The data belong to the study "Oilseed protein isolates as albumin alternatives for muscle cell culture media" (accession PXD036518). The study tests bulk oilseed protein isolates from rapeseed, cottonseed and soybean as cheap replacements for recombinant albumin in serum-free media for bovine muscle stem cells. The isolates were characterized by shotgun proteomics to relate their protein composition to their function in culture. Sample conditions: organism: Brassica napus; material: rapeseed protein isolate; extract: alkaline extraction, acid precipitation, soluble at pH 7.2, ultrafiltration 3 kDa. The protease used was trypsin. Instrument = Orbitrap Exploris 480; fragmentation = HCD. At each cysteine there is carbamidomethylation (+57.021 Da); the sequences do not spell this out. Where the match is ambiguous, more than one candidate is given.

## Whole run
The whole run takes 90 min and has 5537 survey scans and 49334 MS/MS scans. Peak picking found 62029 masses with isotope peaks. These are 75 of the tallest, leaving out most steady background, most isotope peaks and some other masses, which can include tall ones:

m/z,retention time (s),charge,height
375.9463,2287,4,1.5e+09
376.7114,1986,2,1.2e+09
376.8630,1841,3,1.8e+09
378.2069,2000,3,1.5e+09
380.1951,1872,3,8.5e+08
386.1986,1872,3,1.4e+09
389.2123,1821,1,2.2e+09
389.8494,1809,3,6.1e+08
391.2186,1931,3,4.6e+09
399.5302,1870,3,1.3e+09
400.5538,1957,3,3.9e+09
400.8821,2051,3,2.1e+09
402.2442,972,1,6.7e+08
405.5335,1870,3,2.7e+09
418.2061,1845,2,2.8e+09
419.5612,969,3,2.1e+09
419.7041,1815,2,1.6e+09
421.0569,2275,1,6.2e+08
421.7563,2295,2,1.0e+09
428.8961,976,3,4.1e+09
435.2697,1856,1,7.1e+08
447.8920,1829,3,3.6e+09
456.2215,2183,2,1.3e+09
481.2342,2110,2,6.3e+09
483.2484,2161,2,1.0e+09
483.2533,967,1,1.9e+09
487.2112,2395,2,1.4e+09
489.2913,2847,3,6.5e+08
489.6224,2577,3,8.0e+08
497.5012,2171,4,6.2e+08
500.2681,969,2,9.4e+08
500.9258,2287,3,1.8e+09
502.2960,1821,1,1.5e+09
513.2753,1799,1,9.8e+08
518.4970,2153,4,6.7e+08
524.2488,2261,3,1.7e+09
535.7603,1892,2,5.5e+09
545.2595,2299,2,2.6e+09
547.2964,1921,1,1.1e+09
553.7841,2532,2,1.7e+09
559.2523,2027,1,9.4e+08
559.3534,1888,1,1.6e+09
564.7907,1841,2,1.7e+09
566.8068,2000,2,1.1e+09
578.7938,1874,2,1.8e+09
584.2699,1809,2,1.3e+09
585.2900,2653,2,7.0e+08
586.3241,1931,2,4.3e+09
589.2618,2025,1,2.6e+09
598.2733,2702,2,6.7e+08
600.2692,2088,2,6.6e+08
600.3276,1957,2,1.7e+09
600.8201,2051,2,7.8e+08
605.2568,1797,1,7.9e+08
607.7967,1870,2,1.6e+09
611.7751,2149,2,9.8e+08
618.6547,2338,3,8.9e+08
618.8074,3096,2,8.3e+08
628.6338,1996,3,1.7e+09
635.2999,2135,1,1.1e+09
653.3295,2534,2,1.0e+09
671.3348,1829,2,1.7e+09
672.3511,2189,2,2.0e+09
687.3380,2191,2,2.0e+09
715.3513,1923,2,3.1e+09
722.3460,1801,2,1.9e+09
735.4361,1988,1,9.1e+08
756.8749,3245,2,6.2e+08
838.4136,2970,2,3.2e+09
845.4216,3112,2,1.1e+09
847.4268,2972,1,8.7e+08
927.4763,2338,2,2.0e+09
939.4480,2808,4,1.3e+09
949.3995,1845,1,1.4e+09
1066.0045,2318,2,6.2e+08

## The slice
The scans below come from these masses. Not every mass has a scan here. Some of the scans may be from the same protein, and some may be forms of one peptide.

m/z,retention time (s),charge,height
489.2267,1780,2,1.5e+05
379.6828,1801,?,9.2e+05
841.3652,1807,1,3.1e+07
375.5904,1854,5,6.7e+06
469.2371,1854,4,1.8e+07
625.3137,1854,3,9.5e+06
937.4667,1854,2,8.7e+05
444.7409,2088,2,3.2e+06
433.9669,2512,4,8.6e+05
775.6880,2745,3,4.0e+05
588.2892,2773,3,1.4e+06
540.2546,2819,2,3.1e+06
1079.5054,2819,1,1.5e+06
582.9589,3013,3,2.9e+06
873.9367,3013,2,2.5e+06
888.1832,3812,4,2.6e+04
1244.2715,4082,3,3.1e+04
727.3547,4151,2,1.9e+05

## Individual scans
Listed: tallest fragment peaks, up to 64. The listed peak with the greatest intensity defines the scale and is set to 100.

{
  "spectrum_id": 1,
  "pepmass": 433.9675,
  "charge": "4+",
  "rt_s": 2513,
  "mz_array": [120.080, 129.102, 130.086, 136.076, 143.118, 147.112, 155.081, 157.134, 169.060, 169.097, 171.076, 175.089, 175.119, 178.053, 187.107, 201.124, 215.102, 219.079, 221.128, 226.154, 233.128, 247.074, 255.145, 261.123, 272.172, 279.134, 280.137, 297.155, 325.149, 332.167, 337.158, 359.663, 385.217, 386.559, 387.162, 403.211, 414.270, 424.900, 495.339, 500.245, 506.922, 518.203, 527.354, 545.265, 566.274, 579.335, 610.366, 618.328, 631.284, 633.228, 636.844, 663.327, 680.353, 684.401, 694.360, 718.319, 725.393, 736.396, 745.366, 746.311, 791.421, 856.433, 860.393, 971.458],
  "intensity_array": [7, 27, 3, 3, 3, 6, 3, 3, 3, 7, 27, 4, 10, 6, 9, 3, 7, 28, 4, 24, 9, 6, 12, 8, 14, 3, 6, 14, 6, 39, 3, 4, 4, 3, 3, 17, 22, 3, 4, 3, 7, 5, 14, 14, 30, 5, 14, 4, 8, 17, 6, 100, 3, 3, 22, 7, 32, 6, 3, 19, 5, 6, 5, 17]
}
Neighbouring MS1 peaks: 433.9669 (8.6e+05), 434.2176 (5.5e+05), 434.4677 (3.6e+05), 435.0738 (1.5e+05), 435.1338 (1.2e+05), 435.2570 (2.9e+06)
Possible peptides:
  VDMDDRLPKPYMPR - 99%
Explained peaks: 136.08 [immonium Y]; 175.12 [y1]; 187.11 [a2]; 215.10 [b2]; 219.08 [internal DM-CO]; 226.15 [internal PK]; 233.13 [internal PY-CO]; 247.07 [internal DM]; 255.15 [y2-NH3]; 261.12 [internal PY]; 272.17 [y2]; 332.17 [y5++]; 385.22 [internal DRL]; 386.56 [y9+++]; 387.16 [internal DDR]; 403.21 [y3]; 424.90 [y10+++]; 495.34 [internal RLPK]; 500.25 [internal DDRL]; 506.92 [y12+++]; 518.20 [internal MDDR]; 545.27 [y13+++]; 566.27 [y4]; 579.34 [y9++]; 636.84 [y10++]; 663.33 [y5]; 694.36 [y11++]; 791.42 [y6]

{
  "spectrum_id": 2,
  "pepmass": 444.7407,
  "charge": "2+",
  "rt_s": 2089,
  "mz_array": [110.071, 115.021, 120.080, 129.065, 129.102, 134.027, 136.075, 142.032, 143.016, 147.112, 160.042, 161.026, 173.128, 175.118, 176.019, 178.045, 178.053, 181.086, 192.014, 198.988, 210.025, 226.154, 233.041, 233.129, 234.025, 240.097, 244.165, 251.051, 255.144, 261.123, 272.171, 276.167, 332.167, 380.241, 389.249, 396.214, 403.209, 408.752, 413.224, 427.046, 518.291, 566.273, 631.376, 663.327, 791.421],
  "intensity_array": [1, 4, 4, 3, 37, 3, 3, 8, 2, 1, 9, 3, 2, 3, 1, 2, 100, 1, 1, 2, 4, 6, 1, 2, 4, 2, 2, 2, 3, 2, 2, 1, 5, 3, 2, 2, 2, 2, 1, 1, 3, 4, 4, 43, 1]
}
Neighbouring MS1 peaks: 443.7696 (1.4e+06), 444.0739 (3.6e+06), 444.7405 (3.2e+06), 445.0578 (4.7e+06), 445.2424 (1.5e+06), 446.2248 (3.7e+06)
Relative to scan 1, the neutral mass is about 844.37 Da lighter. Shared peaks include scan 1's y1, y2, y3, y4, y5, y5++ and y6.
Possible peptides:
  PKPYMPR - 99%
Explained peaks: 136.08 [immonium Y]; 175.12 [y1]; 226.15 [b2]; 255.14 [y2-NH3]; 272.17 [y2]; 332.17 [y5++]; 396.21 [y6++]; 403.21 [y3]; 566.27 [y4]; 663.33 [y5]; 791.42 [y6]

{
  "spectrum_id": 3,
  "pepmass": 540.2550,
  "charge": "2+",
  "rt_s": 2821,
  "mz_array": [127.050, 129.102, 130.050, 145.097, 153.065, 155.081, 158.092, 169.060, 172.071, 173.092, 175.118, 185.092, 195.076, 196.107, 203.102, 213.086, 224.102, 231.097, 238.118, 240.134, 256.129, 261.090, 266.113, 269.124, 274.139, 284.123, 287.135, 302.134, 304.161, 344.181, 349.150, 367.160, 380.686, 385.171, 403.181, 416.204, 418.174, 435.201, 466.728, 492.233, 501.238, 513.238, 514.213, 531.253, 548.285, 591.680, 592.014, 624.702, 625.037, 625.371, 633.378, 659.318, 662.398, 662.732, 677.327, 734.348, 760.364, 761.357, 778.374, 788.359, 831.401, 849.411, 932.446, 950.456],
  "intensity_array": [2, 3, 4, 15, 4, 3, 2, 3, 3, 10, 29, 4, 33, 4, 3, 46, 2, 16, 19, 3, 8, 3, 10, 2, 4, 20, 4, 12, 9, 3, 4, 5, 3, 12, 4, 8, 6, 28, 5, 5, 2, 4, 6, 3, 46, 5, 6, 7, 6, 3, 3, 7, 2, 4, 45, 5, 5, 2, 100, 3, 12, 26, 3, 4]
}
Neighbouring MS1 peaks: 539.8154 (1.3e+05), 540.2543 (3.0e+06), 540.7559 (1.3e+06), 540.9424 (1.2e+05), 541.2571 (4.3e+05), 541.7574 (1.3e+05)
Possible peptides:
  [Acetyl]-STATEIMER - 99%
Explained peaks: 130.05 [b1]; 145.10 [internal TA-CO]; 155.08 [internal TA-H2O]; 158.09 [y1-NH3]; 173.09 [internal TA]; 175.12 [y1]; 203.10 [a2]; 213.09 [b2-H2O]; 231.10 [b2]; 261.09 [internal ME]; 274.14 [a3]; 284.12 [b3-H2O]; 287.14 [y2-NH3]; 302.13 [b3]; 304.16 [y2]; 344.18 [internal TEI]; 380.69 [y6-H2O++]; 385.17 [b4-H2O]; 403.18 [b4]; 416.20 [y7-H2O++]; 418.17 [y3-NH3]; 435.20 [y3]; 466.73 [y8-H2O++]; 514.21 [b5-H2O]; 531.25 [precursor-H2O++]; 548.29 [y4]; 659.32 [y5-H2O]; 677.33 [y5]; 760.36 [y6-H2O]; 778.37 [y6]; 831.40 [y7-H2O]; 849.41 [y7]; 932.45 [y8-H2O]; 950.46 [y8]

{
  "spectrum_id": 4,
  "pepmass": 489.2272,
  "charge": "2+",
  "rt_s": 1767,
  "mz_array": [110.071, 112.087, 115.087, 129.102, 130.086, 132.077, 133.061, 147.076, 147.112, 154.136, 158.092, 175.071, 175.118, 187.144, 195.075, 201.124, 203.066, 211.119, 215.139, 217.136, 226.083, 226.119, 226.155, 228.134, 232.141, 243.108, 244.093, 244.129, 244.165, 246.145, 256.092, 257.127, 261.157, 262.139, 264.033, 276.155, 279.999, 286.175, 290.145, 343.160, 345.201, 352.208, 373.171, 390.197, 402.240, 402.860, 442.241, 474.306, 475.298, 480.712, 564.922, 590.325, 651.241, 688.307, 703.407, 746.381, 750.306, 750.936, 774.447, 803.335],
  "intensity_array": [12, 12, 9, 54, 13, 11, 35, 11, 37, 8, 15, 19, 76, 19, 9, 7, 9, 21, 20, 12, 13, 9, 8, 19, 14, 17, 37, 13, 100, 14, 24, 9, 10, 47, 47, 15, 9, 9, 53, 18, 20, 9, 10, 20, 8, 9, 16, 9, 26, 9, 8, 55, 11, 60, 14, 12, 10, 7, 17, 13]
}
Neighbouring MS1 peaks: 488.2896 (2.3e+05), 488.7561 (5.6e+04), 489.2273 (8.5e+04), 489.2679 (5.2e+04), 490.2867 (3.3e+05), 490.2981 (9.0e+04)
Possible peptides:
  ARVDMDDR - 80%
Explained peaks: 112.09 [immonium R-NH3]; 158.09 [y1-NH3]; 175.12 [y1]; 211.12 [b2-NH3]; 290.15 [y2]; 442.24 [b4]; 480.71 [precursor-NH3++]; 651.24 [y5]; 688.31 [b6]; 750.31 [y6]; 803.34 [b7]

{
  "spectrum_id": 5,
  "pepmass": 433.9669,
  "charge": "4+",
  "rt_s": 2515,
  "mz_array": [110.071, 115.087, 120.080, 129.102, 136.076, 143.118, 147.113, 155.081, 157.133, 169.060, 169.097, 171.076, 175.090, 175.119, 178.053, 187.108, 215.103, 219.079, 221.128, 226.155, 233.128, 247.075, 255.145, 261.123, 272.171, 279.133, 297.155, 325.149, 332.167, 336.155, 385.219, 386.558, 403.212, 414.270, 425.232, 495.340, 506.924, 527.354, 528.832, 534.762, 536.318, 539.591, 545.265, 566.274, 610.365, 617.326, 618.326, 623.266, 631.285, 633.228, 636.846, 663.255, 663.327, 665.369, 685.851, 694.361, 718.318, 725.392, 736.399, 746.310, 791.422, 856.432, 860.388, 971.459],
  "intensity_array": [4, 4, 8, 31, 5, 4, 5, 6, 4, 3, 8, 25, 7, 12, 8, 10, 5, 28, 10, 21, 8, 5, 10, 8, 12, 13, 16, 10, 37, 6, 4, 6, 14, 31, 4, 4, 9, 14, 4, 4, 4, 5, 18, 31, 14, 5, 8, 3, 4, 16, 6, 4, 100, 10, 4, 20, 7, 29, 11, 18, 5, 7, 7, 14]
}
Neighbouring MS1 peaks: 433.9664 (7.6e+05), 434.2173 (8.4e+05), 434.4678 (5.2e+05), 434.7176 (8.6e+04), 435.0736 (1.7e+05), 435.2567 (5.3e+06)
The same precursor as scan 1 and at about the same time. Recurring here: that scan's y5, y5++, y6, y9+++, y10++, y11++, y12+++ and y13+++.
Possible peptides:
  VDMDDRLPKPYMPR - 99%
Explained peaks: 136.08 [immonium Y]; 175.12 [y1]; 187.11 [a2]; 215.10 [b2]; 255.15 [y2-NH3]; 272.17 [y2]; 332.17 [y5++]; 385.22 [internal DRL]; 386.56 [y9+++]; 403.21 [y3]; 495.34 [internal RLPK]; 506.92 [y12+++]; 545.27 [y13+++]; 566.27 [y4]; 636.85 [y10++]; 663.33 [y5]; 685.85 [y11-NH3++]; 694.36 [y11++]; 791.42 [y6]

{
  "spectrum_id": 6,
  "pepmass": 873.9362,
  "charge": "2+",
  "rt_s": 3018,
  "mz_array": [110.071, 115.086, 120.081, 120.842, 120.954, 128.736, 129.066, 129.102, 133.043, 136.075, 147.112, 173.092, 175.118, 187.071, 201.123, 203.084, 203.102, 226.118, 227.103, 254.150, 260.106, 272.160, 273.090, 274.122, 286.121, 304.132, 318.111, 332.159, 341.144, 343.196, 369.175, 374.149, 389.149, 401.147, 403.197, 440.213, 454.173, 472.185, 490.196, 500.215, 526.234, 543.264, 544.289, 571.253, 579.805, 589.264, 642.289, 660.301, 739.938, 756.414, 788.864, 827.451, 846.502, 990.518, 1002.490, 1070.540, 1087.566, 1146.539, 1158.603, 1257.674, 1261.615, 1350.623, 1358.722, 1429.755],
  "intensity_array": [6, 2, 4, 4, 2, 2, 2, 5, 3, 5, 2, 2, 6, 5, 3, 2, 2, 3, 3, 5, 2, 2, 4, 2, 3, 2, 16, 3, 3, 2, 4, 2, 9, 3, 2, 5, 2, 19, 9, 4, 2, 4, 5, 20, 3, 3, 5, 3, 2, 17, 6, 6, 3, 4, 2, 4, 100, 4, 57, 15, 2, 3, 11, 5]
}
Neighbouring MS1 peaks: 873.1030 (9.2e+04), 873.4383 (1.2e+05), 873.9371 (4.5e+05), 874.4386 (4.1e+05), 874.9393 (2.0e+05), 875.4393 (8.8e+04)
Possible peptides:
  DAMATVAPYAPVTFHR - 99%
Explained peaks: 110.07 [immonium H]; 120.08 [immonium F]; 136.08 [immonium Y]; 173.09 [internal AT]; 175.12 [y1]; 187.07 [b2]; 201.12 [internal TV]; 203.08 [internal AM]; 254.15 [internal ATV-H2O]; 272.16 [internal ATV]; 274.12 [internal AMA]; 286.12 [internal MAT-H2O]; 304.13 [internal MAT]; 318.11 [b3]; 332.16 [internal APY]; 343.20 [internal ATVA]; 389.15 [b4]; 403.20 [internal APYA]; 472.19 [b5-H2O]; 490.20 [b5]; 543.26 [y4-NH3]; 544.29 [y9++]; 571.25 [b6-H2O]; 579.81 [y10++]; 589.26 [b6]; 642.29 [b7-H2O]; 660.30 [b7]; 756.41 [y6]; 827.45 [y7]; 990.52 [y8]; 1070.54 [y9-NH3]; 1087.57 [y9]; 1158.60 [y10]; 1257.67 [y11]; 1358.72 [y12]; 1429.76 [y13]

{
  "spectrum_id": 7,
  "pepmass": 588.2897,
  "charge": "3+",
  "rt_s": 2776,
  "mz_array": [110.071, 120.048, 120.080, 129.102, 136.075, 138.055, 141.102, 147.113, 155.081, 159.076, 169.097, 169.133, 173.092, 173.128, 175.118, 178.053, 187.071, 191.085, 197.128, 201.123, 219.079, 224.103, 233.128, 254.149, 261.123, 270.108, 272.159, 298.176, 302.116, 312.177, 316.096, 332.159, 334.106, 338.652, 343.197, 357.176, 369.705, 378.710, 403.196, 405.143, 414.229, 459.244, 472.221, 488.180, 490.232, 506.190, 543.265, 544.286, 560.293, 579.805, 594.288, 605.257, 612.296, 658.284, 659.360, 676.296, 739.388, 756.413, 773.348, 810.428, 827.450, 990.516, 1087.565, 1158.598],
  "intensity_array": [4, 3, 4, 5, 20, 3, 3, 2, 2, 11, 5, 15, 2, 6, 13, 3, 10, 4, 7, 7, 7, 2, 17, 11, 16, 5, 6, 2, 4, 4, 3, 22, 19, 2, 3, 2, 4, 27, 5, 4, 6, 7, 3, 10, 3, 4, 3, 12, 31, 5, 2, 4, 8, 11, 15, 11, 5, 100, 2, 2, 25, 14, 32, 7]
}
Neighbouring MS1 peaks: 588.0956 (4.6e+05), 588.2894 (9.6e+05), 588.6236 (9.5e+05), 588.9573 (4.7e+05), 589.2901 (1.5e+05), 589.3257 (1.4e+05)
Compared with scan 6, this peptide measures about 15.99 Da heavier. Shared peaks include scan 6's y1, y6, y7, y8, y9, y9++, y10 and y10++. Moved by the same mass: scan 6's b3 to 334.11, b4 to 405.14, b5 to 506.19, b6 to 605.26, b7 to 676.30.
Possible peptides:
  DAM[Oxidation]ATVAPYAPVTFHR - 99%
Explained peaks: 110.07 [immonium H]; 120.08 [immonium F]; 136.08 [immonium Y]; 141.10 [internal AP-CO]; 155.08 [internal AT-H2O]; 159.08 [a2]; 169.10 [internal AP]; 169.13 [internal PV-CO]; 173.09 [internal AT]; 173.13 [internal TV-CO]; 175.12 [y1]; 187.07 [b2]; 191.09 [internal AM[Oxidation]-CO]; 197.13 [internal PV]; 201.12 [internal TV]; 219.08 [internal AM[Oxidation]]; 233.13 [internal PY-CO]; 254.15 [internal ATV-H2O]; 261.12 [internal PY]; 270.11 [b3-CH4SO]; 272.16 [internal ATV]; 298.18 [internal PVT]; 312.18 [y2]; 316.10 [b3-H2O]; 332.16 [internal APY]; 334.11 [b3]; 343.20 [internal ATVA]; 369.71 [y6-H2O++]; 378.71 [y6++]; 403.20 [internal APYA]; 405.14 [b4]; 414.23 [y7++]; 459.24 [y3]; 488.18 [b5-H2O]; 506.19 [b5]; 543.27 [y4-NH3]; 544.29 [y9++]; 560.29 [y4]; 579.81 [y10++]; 605.26 [b6]; 612.30 [b7-CH4SO]; 658.28 [b7-H2O]; 659.36 [y5]; 676.30 [b7]; 739.39 [y6-NH3]; 756.41 [y6]; 773.35 [b8]; 810.43 [y7-NH3]; 827.45 [y7]; 990.52 [y8]; 1087.57 [y9]; 1158.60 [y10]

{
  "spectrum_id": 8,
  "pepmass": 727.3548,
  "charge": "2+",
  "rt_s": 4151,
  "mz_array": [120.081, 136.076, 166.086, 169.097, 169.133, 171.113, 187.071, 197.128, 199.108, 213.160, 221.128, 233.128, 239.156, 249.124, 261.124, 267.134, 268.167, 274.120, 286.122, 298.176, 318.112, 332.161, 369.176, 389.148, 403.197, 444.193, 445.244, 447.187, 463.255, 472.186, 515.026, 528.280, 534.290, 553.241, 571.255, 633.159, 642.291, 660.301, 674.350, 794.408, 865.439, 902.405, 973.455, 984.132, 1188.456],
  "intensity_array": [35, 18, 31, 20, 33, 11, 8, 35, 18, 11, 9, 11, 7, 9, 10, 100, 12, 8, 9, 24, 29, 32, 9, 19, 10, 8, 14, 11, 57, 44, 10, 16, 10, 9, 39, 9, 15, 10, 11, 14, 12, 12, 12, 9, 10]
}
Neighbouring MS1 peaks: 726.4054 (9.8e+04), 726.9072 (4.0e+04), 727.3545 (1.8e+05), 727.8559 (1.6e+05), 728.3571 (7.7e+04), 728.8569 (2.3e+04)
Against scan 6, this peptide measures about 293.16 Da lighter. Recurring here: that scan's b2, b3, b4 and b7. Shifted by that mass: that scan's y6 to 463.26 (y4 here), y7 to 534.29 (y5 here), y9 to 794.41 (y7 here), y10 to 865.44 (y8 here).
Possible peptides:
  DAMATVAPYAPVTF - 99%
Explained peaks: 120.08 [immonium F]; 136.08 [immonium Y]; 166.09 [y1]; 169.10 [internal AP]; 169.13 [internal PV-CO]; 171.11 [internal VA]; 187.07 [b2]; 197.13 [internal PV]; 233.13 [internal PY-CO]; 249.12 [y2-H2O]; 261.12 [internal PY]; 267.13 [y2]; 268.17 [internal VAP]; 274.12 [internal AMA]; 298.18 [internal PVT]; 318.11 [b3]; 332.16 [internal APY]; 389.15 [b4]; 403.20 [internal APYA]; 445.24 [y4-H2O]; 463.26 [y4]; 472.19 [b5-H2O]; 528.28 [internal PYAPV]; 534.29 [y5]; 571.26 [b6-H2O]; 642.29 [b7-H2O]; 660.30 [b7]; 794.41 [y7]; 865.44 [y8]; 902.41 [b9-H2O]

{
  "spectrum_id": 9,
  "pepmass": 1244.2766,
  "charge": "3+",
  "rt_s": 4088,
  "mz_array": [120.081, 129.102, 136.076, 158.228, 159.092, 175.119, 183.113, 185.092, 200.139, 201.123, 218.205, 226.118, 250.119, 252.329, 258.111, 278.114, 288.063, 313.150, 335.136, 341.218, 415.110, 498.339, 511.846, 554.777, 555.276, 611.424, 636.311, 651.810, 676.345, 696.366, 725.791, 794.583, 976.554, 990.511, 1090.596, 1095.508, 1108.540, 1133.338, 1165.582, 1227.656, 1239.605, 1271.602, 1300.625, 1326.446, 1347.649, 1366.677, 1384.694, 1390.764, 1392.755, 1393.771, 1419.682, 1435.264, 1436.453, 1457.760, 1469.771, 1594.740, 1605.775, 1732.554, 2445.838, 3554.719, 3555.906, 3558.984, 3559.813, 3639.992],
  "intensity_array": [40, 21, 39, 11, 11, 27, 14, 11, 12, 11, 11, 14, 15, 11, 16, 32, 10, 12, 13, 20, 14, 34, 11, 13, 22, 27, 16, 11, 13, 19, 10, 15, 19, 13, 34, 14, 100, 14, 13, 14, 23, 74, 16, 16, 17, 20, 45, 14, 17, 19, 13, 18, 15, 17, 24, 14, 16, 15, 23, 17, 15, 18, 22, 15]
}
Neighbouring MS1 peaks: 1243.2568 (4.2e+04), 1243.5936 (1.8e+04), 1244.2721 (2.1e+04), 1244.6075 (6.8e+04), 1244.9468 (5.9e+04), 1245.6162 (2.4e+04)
Possible peptides:
  NYGLSVLQQHVAFFDLDDNGIIYPWETYSGLR - 70%
  NYGLSVLQQHVAFFDIDDNGIIYPWETYSGLR - 20%
Leucine and isoleucine cannot be told apart here.
Explained peaks, taking the likeliest candidate: 120.08 [immonium F]; 136.08 [immonium Y]; 159.09 [immonium W]; 175.12 [y1]; 250.12 [a2]; 278.11 [b2]; 335.14 [b3]; 341.22 [internal VLQ]; 554.78 [y9++]; 636.31 [y10++]; 696.37 [y6]; 1108.54 [y9]; 1271.60 [y10]; 1366.68 [y11-H2O]; 1384.69 [y11]; 1419.68 [y24-H2O++]; 1457.76 [b13]

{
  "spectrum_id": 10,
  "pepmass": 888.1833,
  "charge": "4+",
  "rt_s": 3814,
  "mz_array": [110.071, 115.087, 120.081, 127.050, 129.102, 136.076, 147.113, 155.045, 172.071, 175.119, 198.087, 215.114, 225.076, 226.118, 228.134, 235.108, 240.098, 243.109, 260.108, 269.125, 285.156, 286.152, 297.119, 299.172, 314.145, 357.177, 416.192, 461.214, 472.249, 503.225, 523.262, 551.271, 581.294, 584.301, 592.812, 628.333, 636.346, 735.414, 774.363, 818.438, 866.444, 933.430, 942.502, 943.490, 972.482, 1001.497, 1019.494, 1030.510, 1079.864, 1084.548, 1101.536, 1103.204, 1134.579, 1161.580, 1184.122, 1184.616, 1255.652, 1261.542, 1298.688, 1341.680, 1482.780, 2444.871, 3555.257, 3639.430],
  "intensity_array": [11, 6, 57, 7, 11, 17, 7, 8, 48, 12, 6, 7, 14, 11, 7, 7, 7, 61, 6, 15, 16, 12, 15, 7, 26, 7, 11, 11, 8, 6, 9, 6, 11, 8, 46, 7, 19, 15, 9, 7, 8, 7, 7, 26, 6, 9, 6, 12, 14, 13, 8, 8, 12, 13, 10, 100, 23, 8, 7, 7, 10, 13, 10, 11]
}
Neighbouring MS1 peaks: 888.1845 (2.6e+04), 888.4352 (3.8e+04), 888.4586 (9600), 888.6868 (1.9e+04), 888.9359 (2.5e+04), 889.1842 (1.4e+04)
Possible peptides:
  GNAAFSSGDFASAVTHFTDAINLAPTNHVLFSNR - 90%
Explained peaks: 110.07 [immonium H]; 120.08 [immonium F]; 155.05 [b2-NH3]; 172.07 [b2]; 175.12 [y1]; 215.11 [a3]; 228.13 [internal IN]; 235.11 [internal FS]; 243.11 [b3]; 286.15 [a4]; 297.12 [b4-NH3]; 299.17 [internal AIN]; 314.15 [b4]; 461.21 [b5]; 523.26 [y4]; 584.30 [y10-NH3++]; 592.81 [y10++]; 628.33 [y11++]; 636.35 [y5]; 735.41 [y6]; 972.48 [y27+++]; 1001.50 [y28+++]; 1030.51 [y29+++]; 1103.20 [y31+++]; 1134.58 [y20++]; 1184.12 [y21++]; 1184.62 [y10]; 1255.65 [y11]; 1482.78 [y13]

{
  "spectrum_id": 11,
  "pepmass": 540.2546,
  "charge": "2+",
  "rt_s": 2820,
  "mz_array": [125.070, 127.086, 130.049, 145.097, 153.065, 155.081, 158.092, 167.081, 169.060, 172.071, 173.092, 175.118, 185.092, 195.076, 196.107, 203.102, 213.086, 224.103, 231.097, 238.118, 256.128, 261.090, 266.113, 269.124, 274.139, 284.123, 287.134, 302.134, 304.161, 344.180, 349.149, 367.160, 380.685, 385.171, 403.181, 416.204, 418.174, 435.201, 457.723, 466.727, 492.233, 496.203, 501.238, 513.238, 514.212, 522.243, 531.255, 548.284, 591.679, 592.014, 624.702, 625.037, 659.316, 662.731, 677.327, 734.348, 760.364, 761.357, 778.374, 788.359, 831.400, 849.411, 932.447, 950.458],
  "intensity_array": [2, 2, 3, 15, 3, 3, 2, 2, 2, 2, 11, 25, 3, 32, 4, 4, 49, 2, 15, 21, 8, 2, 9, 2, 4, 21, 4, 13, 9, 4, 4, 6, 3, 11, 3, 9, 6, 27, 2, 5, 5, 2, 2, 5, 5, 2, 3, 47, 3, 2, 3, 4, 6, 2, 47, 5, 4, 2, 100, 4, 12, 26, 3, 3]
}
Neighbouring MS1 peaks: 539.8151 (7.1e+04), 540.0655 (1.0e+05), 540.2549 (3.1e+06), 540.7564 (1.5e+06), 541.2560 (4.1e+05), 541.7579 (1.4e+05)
Same precursor as scan 3 and at about the same time. Recurring here: that scan's y1, y2, y3, y4, y5, y6, y7 and y8.
Possible peptides:
  [Acetyl]-STATEIMER - 99%
Explained peaks: 130.05 [b1]; 145.10 [internal TA-CO]; 155.08 [internal TA-H2O]; 158.09 [y1-NH3]; 173.09 [internal TA]; 175.12 [y1]; 203.10 [a2]; 213.09 [b2-H2O]; 231.10 [b2]; 261.09 [internal ME]; 274.14 [a3]; 284.12 [b3-H2O]; 287.13 [y2-NH3]; 302.13 [b3]; 304.16 [y2]; 344.18 [internal TEI]; 380.69 [y6-H2O++]; 385.17 [b4-H2O]; 403.18 [b4]; 416.20 [y7-H2O++]; 418.17 [y3-NH3]; 435.20 [y3]; 466.73 [y8-H2O++]; 514.21 [b5-H2O]; 548.28 [y4]; 659.32 [y5-H2O]; 677.33 [y5]; 760.36 [y6-H2O]; 778.37 [y6]; 831.40 [y7-H2O]; 849.41 [y7]; 932.45 [y8-H2O]; 950.46 [y8]

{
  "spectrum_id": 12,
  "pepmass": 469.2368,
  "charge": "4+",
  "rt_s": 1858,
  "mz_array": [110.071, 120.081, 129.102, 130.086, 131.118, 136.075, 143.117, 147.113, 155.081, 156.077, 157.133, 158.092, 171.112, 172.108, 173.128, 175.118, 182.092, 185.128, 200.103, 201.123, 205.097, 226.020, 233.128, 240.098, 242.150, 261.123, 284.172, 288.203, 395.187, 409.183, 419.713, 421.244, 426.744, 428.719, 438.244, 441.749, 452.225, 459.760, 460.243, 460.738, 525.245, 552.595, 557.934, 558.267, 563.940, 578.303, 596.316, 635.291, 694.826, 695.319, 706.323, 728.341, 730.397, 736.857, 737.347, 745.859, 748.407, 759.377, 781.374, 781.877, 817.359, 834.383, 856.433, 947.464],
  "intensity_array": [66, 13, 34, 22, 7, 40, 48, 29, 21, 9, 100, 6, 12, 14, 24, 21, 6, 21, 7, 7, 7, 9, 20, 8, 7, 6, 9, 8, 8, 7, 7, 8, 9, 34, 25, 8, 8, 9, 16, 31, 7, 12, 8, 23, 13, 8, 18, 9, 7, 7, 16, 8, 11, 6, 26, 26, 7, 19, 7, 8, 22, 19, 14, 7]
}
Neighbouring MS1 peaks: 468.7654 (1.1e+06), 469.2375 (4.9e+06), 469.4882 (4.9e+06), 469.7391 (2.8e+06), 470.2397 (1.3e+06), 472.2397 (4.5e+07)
Possible peptides:
  ALQAPDREHPYGTPGHK - 99%
Explained peaks: 110.07 [immonium H]; 129.10 [y1-H2O]; 130.09 [y1-NH3]; 136.08 [immonium Y]; 147.11 [y1]; 155.08 [internal PG]; 157.13 [a2]; 172.11 [internal QA-CO]; 185.13 [b2]; 200.10 [internal QA]; 233.13 [internal PY-CO]; 242.15 [internal LQ]; 261.12 [internal PY]; 284.17 [y2]; 419.71 [y8-H2O++]; 428.72 [y8++]; 438.24 [y4]; 563.94 [y15+++]; 635.29 [internal PDREH]; 736.86 [y13-H2O++]; 737.35 [y13-NH3++]; 745.86 [y13++]; 759.38 [y7]; 781.37 [y14++]; 781.88 [y14++ 13C]; 856.43 [y8]

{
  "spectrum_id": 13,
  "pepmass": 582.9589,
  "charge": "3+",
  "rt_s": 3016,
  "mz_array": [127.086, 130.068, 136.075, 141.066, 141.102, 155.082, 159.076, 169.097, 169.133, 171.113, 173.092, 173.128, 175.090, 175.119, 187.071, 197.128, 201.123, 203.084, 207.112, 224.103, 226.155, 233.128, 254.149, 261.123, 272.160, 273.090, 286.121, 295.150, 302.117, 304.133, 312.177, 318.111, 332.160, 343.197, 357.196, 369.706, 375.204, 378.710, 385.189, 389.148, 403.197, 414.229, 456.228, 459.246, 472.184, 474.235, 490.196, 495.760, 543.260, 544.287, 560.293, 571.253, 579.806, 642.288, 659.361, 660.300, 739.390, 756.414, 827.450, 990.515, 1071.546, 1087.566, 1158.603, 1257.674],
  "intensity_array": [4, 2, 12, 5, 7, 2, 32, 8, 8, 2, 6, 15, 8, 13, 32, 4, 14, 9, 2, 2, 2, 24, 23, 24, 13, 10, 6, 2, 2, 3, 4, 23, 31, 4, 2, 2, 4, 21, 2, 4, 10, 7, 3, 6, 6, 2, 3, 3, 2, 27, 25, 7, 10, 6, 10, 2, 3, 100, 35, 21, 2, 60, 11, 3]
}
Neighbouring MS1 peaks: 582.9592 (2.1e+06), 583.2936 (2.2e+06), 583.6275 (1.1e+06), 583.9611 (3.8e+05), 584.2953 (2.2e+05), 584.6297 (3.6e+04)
The same neutral mass as scan 6, in a different charge state and at about the same time. Shared peaks include that scan's y6, y7, y8, y9, y9++, y10, y10++ and y11.
Possible peptides:
  DAMATVAPYAPVTFHR - 99%
Explained peaks: 136.08 [immonium Y]; 141.10 [internal AP-CO]; 155.08 [internal AT-H2O]; 159.08 [a2]; 169.10 [internal AP]; 169.13 [internal PV-CO]; 171.11 [internal VA]; 173.09 [internal AT]; 173.13 [internal TV-CO]; 175.09 [internal AM-CO]; 175.12 [y1]; 187.07 [b2]; 197.13 [internal PV]; 201.12 [internal TV]; 203.08 [internal AM]; 233.13 [internal PY-CO]; 254.15 [internal ATV-H2O]; 261.12 [internal PY]; 272.16 [internal ATV]; 286.12 [internal MAT-H2O]; 295.15 [y2-NH3]; 304.13 [internal MAT]; 312.18 [y2]; 318.11 [b3]; 332.16 [internal APY]; 343.20 [internal ATVA]; 369.71 [y6-H2O++]; 378.71 [y6++]; 389.15 [b4]; 403.20 [internal MATV]; 414.23 [y7++]; 459.25 [y3]; 472.18 [b5-H2O]; 490.20 [b5]; 495.76 [y8++]; 544.29 [y9++]; 560.29 [y4]; 571.25 [b6-H2O]; 579.81 [y10++]; 642.29 [b7-H2O]; 659.36 [y5]; 660.30 [b7]; 739.39 [y6-NH3]; 756.41 [y6]; 827.45 [y7]; 990.52 [y8]; 1087.57 [y9]; 1158.60 [y10]; 1257.67 [y11]

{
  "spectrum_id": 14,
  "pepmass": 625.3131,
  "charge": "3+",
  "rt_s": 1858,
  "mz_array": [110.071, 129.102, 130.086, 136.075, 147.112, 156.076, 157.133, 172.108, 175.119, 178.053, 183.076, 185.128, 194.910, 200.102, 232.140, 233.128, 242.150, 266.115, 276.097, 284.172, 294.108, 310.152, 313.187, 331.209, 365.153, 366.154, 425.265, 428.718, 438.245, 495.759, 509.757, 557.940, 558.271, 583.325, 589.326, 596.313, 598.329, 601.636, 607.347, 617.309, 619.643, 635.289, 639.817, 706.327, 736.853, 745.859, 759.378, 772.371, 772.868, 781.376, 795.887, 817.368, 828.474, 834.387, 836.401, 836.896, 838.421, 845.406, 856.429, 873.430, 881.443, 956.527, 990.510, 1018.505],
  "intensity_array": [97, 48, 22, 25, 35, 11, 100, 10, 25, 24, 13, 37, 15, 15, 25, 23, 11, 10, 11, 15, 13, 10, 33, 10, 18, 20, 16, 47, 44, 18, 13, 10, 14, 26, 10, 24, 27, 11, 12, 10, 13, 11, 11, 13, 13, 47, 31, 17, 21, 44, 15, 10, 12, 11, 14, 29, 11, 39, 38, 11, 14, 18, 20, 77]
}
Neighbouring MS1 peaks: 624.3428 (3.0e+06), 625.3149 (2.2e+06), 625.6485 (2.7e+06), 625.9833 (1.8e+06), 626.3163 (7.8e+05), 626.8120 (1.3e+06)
Same neutral mass as scan 12, in a different charge state and at about the same time. Shared peaks include scan 12's y1, y2, y4, y7, y8, y8++, y13++ and y14++.
Possible peptides:
  ALQAPDREHPYGTPGHK - 99%
Explained peaks: 110.07 [immonium H]; 129.10 [y1-H2O]; 130.09 [y1-NH3]; 136.08 [immonium Y]; 147.11 [y1]; 157.13 [a2]; 172.11 [internal QA-CO]; 185.13 [b2]; 200.10 [internal QA]; 242.15 [internal LQ]; 284.17 [y2]; 313.19 [b3]; 428.72 [y8++]; 438.25 [y4]; 509.76 [b9++]; 601.64 [y16+++]; 619.64 [precursor-NH3+++]; 635.29 [internal PDREH]; 639.82 [b11++]; 736.85 [y13-H2O++]; 745.86 [y13++]; 759.38 [y7]; 772.37 [y14-H2O++]; 772.87 [y14-NH3++]; 781.38 [y14++]; 795.89 [b15++]; 836.40 [y15-H2O++]; 836.90 [y15-NH3++]; 838.42 [y8-H2O]; 845.41 [y15++]; 856.43 [y8]; 881.44 [b8]; 990.51 [a9]; 1018.51 [b9]

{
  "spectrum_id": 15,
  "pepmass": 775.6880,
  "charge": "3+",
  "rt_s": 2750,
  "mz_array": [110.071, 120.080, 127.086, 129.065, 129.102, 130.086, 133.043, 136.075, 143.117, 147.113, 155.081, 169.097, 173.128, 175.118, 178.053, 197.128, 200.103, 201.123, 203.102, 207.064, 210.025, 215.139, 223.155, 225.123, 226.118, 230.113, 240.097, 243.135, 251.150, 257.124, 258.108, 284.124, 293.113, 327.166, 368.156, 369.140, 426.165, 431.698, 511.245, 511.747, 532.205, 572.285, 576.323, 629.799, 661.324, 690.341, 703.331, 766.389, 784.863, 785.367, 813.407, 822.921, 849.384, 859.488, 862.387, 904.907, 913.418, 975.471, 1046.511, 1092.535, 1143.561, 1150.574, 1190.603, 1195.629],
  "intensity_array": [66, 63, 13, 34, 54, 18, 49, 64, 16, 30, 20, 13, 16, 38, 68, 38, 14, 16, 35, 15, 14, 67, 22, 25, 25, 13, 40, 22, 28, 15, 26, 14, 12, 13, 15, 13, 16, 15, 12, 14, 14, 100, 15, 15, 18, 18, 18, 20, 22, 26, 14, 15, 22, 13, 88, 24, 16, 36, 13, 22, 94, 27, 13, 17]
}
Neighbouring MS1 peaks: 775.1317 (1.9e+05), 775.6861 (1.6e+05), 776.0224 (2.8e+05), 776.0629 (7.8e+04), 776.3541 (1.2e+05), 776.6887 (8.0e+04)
Possible peptides:
  ELEQQEYFDPAIGDEEREK - 99%
Explained peaks: 120.08 [immonium F]; 129.10 [y1-H2O]; 130.09 [y1-NH3]; 136.08 [immonium Y]; 147.11 [y1]; 169.10 [internal PA]; 215.14 [a2]; 225.12 [b2-H2O]; 230.11 [internal EQ-CO]; 240.10 [internal EQ-H2O]; 243.14 [b2]; 257.12 [internal QQ]; 258.11 [internal EQ]; 284.12 [internal DPA]; 293.11 [internal EY]; 426.17 [internal YFD]; 431.70 [y7++]; 572.29 [y10++]; 629.80 [y11++]; 690.34 [y5]; 703.33 [y12++]; 784.86 [y13++]; 785.37 [y13++ 13C]; 849.38 [y14++]; 862.39 [y7]; 904.91 [y15-NH3++]; 913.42 [y15++]; 975.47 [y8]; 1046.51 [y9]; 1143.56 [y10]

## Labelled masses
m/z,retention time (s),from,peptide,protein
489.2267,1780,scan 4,ARVDMDDR (uncertain),"Uncharacterized protein (A0ABQ8BDR6), if the peptide is right"
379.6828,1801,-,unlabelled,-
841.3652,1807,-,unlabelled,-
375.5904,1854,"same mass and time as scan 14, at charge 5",ALQAPDREHPYGTPGHK,Uncharacterized protein (A0ABQ8BDR6)
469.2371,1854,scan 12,ALQAPDREHPYGTPGHK,Uncharacterized protein (A0ABQ8BDR6)
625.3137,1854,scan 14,ALQAPDREHPYGTPGHK,Uncharacterized protein (A0ABQ8BDR6)
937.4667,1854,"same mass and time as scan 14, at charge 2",ALQAPDREHPYGTPGHK,Uncharacterized protein (A0ABQ8BDR6)
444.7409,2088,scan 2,PKPYMPR,Uncharacterized protein (A0ABQ8BDR6)
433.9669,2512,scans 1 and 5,VDMDDRLPKPYMPR,Uncharacterized protein (A0ABQ8BDR6)
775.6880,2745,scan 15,ELEQQEYFDPAIGDEEREK,STI1 domain-containing protein (A0ABQ7XNB8)
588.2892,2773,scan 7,DAM[Oxidation]ATVAPYAPVTFHR,Uncharacterized protein (A0ABQ8BDR6)
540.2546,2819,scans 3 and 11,[Acetyl]-STATEIMER,Uncharacterized protein (A0ABQ8BDR6)
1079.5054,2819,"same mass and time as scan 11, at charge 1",[Acetyl]-STATEIMER,Uncharacterized protein (A0ABQ8BDR6)
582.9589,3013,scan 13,DAMATVAPYAPVTFHR,Uncharacterized protein (A0ABQ8BDR6)
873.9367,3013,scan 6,DAMATVAPYAPVTFHR,Uncharacterized protein (A0ABQ8BDR6)
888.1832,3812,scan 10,GNAAFSSGDFASAVTHFTDAINLAPTNHVLFSNR,STI1 domain-containing protein (A0ABQ7XNB8)
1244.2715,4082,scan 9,NYGLSVLQQHVAFFDLDDNGIIYPWETYSGLR (I or L uncertain),Uncharacterized protein (A0ABQ8BDR6)
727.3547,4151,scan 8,DAMATVAPYAPVTF,Uncharacterized protein (A0ABQ8BDR6)

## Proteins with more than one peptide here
- Scans 1, 2, 3, 5, 6, 7, 8, 9, 11, 12, 13 and 14: 7 peptides of Uncharacterized protein (HID58_041894, A0ABQ8BDR6). These scans cover residues 2-26 and 30-92 of its 215 residues. Scan 4 may belong here too.
- Scans 10 and 15: 2 peptides of STI1 domain-containing protein (HID58_085698, A0ABQ7XNB8). These scans cover residues 57-90 and 420-438 of its 621 residues.